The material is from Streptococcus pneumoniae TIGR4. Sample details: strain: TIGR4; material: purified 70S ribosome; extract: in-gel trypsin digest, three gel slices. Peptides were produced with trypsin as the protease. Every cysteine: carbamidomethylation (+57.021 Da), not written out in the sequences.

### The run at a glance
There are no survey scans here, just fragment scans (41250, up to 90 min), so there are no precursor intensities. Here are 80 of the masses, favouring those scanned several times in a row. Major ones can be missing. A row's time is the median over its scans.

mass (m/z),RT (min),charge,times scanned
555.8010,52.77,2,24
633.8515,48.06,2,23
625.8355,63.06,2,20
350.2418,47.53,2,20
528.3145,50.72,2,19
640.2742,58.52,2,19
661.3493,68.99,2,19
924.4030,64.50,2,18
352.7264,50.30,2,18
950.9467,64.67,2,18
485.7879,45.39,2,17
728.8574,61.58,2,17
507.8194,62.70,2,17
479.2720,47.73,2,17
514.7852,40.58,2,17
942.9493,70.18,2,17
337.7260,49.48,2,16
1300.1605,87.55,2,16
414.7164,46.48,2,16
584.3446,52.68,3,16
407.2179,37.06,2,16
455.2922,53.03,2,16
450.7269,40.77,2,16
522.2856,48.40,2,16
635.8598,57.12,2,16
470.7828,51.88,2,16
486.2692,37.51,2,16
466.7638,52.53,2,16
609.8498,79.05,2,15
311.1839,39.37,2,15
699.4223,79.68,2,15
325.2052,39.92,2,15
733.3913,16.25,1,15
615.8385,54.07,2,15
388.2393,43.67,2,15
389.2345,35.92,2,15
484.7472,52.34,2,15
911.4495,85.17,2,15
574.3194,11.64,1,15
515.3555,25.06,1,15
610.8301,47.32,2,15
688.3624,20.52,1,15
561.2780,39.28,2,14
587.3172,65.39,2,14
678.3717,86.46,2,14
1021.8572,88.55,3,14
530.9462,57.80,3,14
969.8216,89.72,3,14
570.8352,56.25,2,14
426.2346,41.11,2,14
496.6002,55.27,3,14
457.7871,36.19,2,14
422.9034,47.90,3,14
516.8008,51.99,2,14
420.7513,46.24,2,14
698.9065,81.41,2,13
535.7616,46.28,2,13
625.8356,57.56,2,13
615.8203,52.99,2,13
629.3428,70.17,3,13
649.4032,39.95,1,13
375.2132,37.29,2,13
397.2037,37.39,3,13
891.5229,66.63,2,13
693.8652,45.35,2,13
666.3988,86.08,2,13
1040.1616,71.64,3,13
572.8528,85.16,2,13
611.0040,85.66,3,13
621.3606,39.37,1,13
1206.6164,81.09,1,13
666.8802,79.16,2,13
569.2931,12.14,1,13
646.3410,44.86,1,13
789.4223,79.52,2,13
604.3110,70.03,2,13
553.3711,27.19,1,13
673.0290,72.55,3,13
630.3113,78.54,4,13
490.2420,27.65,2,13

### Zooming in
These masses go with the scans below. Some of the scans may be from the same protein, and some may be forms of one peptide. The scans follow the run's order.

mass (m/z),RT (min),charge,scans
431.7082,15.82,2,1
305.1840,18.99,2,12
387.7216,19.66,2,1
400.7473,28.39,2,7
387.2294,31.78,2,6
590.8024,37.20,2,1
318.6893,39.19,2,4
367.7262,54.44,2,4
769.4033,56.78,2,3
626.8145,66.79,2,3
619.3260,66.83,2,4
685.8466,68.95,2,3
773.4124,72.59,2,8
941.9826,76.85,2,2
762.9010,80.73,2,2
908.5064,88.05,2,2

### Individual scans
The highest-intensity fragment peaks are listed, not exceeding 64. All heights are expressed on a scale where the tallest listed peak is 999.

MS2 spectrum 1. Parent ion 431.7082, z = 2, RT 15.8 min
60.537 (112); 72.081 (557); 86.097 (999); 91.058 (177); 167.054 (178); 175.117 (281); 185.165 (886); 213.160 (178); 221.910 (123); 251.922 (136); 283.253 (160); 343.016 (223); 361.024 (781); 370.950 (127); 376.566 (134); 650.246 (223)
Top hit: VIDEACR
Certainty: 75%
Alternative assignments: something else 25%
From: Pyruvate oxidase (spxB, Q54970), if the peptide is right
Peak identities:
175.117  y(1)
650.246  y(5)
213.160  b(2)
185.165  a(2)
72.081  immonium V
86.097  immonium L/I

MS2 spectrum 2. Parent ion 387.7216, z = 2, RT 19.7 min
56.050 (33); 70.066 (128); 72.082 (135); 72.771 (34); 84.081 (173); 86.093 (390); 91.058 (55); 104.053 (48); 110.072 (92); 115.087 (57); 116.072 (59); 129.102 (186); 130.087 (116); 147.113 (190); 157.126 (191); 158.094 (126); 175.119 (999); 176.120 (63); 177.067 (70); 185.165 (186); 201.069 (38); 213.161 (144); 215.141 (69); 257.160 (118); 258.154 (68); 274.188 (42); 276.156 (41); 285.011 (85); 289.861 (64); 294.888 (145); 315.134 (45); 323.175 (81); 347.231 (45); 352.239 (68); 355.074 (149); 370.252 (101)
Top hit: no peptide assigned

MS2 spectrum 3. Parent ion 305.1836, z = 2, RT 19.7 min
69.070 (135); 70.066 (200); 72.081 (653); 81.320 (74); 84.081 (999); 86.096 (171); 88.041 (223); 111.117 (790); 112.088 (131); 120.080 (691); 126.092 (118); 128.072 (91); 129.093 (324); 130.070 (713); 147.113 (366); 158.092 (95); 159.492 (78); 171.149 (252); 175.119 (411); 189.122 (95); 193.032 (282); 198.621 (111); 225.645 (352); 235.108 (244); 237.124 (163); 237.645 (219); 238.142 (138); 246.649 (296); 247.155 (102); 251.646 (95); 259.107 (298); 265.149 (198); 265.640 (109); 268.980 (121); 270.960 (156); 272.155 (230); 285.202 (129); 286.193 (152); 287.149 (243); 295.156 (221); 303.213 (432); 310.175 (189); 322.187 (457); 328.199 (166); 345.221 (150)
Top hit: no confident match

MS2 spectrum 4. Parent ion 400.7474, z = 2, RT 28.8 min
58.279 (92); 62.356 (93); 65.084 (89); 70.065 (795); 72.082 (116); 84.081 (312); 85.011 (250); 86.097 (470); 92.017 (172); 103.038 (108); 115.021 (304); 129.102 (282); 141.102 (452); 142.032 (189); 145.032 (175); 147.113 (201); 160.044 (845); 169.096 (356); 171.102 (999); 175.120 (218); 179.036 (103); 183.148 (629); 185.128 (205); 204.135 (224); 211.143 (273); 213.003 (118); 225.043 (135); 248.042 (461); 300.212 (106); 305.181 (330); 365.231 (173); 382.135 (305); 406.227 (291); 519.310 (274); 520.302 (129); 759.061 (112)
Top hit: APIITTGK
Certainty: 99%
Alternative assignments: none
From: Pyruvate oxidase (spxB, Q54970)
Peak identities:
147.113  y(1)
204.135  y(2)
305.181  y(3)
406.227  y(4)
519.310  y(5)
365.231  y(7) 2+
169.096  b(2)
129.102  y(1)-H2O
141.102  a(2)
70.065  immonium P
84.081  immonium K-NH3
86.097  immonium L/I

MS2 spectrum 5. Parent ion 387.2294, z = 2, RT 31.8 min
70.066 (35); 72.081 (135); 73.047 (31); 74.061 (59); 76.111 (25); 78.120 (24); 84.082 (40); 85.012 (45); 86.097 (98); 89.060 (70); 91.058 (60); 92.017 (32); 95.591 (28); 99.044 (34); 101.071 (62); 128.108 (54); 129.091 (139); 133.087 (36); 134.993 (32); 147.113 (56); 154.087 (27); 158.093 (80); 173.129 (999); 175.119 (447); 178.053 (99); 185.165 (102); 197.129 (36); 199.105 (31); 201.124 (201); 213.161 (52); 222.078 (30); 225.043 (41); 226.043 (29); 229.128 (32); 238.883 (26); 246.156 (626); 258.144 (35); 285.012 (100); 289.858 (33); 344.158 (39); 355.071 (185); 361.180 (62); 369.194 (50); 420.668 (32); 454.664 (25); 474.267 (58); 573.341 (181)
Top hit: TVVIDAR
Certainty: 99%
Alternative assignments: none
From: Pyruvate oxidase (spxB, Q54970)
Peak identities:
175.119  y(1)
246.156  y(2)
361.180  y(3)
474.267  y(4)
573.341  y(5)
201.124  b(2)
158.093  y(1)-NH3
229.128  y(2)-NH3
344.158  y(3)-NH3
74.061  a(1)
173.129  a(2)
185.165  int VI-CO
213.161  int VI
72.081  immonium V
86.097  immonium L/I

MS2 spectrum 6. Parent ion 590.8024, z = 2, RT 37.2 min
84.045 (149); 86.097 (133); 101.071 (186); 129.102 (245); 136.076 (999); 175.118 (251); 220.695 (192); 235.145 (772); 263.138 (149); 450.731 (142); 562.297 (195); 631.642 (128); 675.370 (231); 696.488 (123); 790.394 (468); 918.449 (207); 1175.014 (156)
Top hit: YVQDLTQTGR
Certainty: 99%
Alternative assignments: none
From: DNA polymerase I (polA, P59199)
Peak identities:
175.118  y(1)
562.297  y(5)
675.370  y(6)
790.394  y(7)
918.449  y(8)
263.138  b(2)
450.731  y(8)-H2O 2+
235.145  a(2)
84.045  immonium Q-NH3
86.097  immonium L/I
101.071  immonium Q
136.076  immonium Y

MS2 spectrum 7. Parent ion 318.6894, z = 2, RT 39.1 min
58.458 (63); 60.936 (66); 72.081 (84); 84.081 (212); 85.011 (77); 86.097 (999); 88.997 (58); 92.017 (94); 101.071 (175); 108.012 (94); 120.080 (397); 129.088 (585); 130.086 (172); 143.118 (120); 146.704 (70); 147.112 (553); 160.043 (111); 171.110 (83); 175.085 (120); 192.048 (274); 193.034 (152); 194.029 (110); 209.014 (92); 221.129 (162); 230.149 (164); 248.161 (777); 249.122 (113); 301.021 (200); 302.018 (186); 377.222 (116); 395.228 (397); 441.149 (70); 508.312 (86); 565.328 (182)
Top hit: no reliable match

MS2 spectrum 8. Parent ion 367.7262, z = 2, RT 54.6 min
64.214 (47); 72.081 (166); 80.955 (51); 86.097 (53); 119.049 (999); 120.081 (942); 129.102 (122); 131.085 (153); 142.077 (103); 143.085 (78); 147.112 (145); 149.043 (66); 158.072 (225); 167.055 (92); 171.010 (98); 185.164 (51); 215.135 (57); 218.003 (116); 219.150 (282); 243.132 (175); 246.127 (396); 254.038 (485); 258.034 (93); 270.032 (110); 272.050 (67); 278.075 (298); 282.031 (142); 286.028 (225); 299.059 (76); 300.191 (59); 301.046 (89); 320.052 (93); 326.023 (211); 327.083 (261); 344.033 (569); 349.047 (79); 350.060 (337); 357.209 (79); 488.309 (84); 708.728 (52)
Top hit: no peptide assigned

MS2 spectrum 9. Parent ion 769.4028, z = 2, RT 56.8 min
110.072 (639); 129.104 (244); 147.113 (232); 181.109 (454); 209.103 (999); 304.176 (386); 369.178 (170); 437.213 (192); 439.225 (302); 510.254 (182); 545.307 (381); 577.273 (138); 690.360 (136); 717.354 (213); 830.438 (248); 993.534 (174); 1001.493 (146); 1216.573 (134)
Top hit: HALDASILGDAGQAAK
Certainty: 90%
Alternative assignments: none
From: Pyruvate oxidase (spxB, Q54970)
Peak identities:
147.113  y(1)
545.307  y(6)
717.354  y(8)
830.438  y(9)
209.103  b(2)
437.213  b(4)
129.104  y(1)-H2O
304.176  b(3)-H2O
577.273  b(6)-H2O
690.360  b(7)-H2O
181.109  a(2)
110.072  immonium H

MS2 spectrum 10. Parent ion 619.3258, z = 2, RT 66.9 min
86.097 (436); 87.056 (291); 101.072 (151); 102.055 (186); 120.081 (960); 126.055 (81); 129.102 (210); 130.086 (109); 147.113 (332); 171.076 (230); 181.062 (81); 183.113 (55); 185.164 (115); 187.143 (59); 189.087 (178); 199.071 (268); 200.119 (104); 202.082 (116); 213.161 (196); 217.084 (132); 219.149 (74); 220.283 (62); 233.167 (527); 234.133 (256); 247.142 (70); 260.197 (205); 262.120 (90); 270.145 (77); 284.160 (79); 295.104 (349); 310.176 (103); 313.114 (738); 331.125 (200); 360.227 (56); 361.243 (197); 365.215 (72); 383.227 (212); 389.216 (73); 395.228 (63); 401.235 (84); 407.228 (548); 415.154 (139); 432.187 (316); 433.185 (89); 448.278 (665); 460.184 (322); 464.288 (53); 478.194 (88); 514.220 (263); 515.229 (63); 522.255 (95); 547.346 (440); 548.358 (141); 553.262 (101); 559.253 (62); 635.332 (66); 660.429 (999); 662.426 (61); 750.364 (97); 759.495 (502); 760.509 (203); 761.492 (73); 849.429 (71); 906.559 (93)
Top hit: FIQVDIDPYK
Certainty: 99%
Alternative assignments: none
From: Pyruvate oxidase (spxB, Q54970)
Peak identities:
147.113  y(1)
310.176  y(2)
407.228  y(3)
522.255  y(4)
635.332  y(5)
750.364  y(6)
849.429  y(7)
389.216  b(3)
129.102  y(1)-H2O
130.086  y(1)-NH3
233.167  a(2)
86.097  immonium L/I
101.072  immonium Q
120.081  immonium F
Apparently also in the isolation window: ESNFVLVSTLK [z=2] - y(2) 260.197, b(3) 331.125, y(3) 361.243, y(4) 448.278, b(4) 478.194, y(5) 547.346, y(6) 660.429, y(7) 759.495, y(8) 906.559

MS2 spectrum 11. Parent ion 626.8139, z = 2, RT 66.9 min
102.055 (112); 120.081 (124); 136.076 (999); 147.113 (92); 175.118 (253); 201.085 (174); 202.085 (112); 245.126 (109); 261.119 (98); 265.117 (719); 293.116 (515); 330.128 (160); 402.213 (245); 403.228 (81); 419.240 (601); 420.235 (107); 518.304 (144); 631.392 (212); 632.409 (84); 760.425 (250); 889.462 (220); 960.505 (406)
Top hit: YEAEELVPFR
Certainty: 99%
Alternative assignments: none
From: Pyruvate oxidase (spxB, Q54970)
Peak identities:
175.118  y(1)
419.240  y(3)
518.304  y(4)
631.392  y(5)
760.425  y(6)
889.462  y(7)
960.505  y(8)
293.116  b(2)
402.213  y(3)-NH3
265.117  a(2)
201.085  int EA
245.126  int PF
330.128  int EAE
102.055  immonium E
120.081  immonium F
136.076  immonium Y

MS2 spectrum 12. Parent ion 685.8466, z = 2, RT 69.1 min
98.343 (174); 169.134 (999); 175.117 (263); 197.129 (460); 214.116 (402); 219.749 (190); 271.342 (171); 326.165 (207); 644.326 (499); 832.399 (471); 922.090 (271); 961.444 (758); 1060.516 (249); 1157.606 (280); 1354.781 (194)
Top hit: VNPVESTPWWR
Certainty: 99%
Alternative assignments: none
From: Pyruvate oxidase (spxB, Q54970)
Peak identities:
175.117  y(1)
644.326  y(4)
832.399  y(6)
961.444  y(7)
1060.516  y(8)
214.116  b(2)
169.134  int PV-CO
197.129  int PV
326.165  int PVE

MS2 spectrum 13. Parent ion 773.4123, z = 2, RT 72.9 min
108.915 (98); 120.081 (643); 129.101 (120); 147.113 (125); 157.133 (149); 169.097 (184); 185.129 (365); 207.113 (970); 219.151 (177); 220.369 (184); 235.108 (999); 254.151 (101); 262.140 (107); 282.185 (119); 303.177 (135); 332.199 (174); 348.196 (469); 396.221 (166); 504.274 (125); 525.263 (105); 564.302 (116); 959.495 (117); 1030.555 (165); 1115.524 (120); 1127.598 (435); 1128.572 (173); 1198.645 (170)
Top hit: SFIAPALNEVEIDK
Certainty: 99%
Alternative assignments: none
From: Pyruvate oxidase (spxB, Q54970)
Peak identities:
147.113  y(1)
262.140  y(2)
504.274  y(4)
959.495  y(8)
1030.555  y(9)
1127.598  y(10)
564.302  y(10) 2+
1198.645  y(11)
235.108  b(2)
348.196  b(3)
129.101  y(1)-H2O
207.113  a(2)
157.133  int IA-CO
169.097  int AP
185.129  int IA
282.185  int IAP
332.199  int FIA
120.081  immonium F

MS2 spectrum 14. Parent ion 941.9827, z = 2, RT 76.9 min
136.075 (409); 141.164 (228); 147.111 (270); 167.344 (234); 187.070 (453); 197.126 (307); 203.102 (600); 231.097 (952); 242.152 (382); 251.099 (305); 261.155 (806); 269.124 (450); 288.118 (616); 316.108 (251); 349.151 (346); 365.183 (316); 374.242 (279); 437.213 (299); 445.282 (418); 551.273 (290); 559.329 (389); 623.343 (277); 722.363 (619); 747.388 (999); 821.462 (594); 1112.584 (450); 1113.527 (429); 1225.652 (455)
Top hit: TEGELQLYQVYNAINK
Certainty: 99%
Alternative assignments: none
From: Pyruvate oxidase (spxB, Q54970)
Peak identities:
147.111  y(1)
261.155  y(2)
374.242  y(3)
445.282  y(4)
559.329  y(5)
821.462  y(7)
1112.584  y(9)
1225.652  y(10)
231.097  b(2)
288.118  b(3)
203.102  a(2)
187.070  int EG
242.152  int LQ
349.151  int YNA
136.075  immonium Y

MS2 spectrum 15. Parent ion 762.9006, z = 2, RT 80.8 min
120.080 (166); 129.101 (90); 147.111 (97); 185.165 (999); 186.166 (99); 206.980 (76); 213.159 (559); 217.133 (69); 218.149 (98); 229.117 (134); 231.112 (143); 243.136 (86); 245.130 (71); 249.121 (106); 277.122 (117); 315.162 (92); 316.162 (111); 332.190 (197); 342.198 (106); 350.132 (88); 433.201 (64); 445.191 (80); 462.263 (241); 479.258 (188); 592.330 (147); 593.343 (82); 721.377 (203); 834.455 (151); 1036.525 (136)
Top hit: LVEFSDIELFNAK
Certainty: 99%
Alternative assignments: none
From: Transcriptional regulator, GntR family (SP_0058, A0A0H2UMU7)
Peak identities:
147.111  y(1)
218.149  y(2)
332.190  y(3)
479.258  y(4)
721.377  y(6)
834.455  y(7)
1036.525  y(9)
213.159  b(2)
342.198  b(3)
129.101  y(1)-H2O
315.162  y(3)-NH3
185.165  a(2)
229.117  int VE
350.132  int FSD
445.191  int SDIE
120.080  immonium F

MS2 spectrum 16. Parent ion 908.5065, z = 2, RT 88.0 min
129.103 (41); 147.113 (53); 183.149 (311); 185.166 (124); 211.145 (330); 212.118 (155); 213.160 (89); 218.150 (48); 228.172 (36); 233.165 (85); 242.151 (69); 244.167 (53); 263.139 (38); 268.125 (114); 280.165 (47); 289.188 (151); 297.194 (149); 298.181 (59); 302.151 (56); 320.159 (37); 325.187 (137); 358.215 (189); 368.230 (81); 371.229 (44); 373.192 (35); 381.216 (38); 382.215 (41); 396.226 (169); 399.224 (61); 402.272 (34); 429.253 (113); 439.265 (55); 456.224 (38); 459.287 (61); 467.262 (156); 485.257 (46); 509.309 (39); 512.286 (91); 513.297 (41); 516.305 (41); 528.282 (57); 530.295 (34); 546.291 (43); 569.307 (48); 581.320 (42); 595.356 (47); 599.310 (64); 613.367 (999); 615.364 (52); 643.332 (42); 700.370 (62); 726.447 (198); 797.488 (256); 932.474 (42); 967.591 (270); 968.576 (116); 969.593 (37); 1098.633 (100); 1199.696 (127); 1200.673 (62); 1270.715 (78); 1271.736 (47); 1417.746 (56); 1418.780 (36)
Top hit: TSPLFATMGIALPGGIAAK
Certainty: 99%
Alternative assignments: none
From: Pyruvate oxidase (spxB, Q54970)
Peak identities:
147.113  y(1)
218.150  y(2)
289.188  y(3)
402.272  y(4)
459.287  y(5)
516.305  y(6)
613.367  y(7)
726.447  y(8)
797.488  y(9)
967.591  y(11)
1098.633  y(12)
1199.696  y(13)
1270.715  y(14)
399.224  b(4)
546.291  b(5)
129.103  y(1)-H2O
268.125  b(3)-H2O
381.216  b(4)-H2O
528.282  b(5)-H2O
599.310  b(6)-H2O
700.370  b(7)-H2O
371.229  a(4)
183.149  int PL-CO
211.145  int PL
242.151  int GIA
302.151  int MGI
320.159  int FAT
325.187  int LPGG
358.215  int PLF
373.192  int MGIA
396.226  int PGGIA
429.253  int PLFA
467.262  int PGGIAA
530.295  int PLFAT

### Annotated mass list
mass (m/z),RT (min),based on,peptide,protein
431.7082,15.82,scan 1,VIDEACR (uncertain),"spxB, if the peptide is right"
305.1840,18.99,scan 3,unlabelled,-
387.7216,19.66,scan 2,unlabelled,-
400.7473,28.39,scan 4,APIITTGK,spxB
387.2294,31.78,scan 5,TVVIDAR,spxB
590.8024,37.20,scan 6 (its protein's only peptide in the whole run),YVQDLTQTGR,polA (rests on one peptide)
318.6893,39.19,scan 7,unlabelled,-
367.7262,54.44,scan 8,unlabelled,-
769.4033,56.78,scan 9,HALDASILGDAGQAAK,spxB
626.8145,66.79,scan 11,YEAEELVPFR,spxB
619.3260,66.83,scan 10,FIQVDIDPYK,spxB
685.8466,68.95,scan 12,VNPVESTPWWR,spxB
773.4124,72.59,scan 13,SFIAPALNEVEIDK,spxB
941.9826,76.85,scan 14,TEGELQLYQVYNAINK,spxB
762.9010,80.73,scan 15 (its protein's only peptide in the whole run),LVEFSDIELFNAK,"Transcriptional regulator, GntR family (A0A0H2UMU7) (rests on one peptide)"
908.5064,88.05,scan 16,TSPLFATMGIALPGGIAAK,spxB

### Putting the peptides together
- Scans 4, 5, 9, 10, 11, 12, 13, 14 and 16: 9 peptides of Pyruvate oxidase (spxB, Q54970). These scans cover residues 185-198, 233-240, 296-305, 310-325, 331-341, 361-376, 409-427, 531-537 and 568-577 of its 591 residues. Scan 1 may belong here too.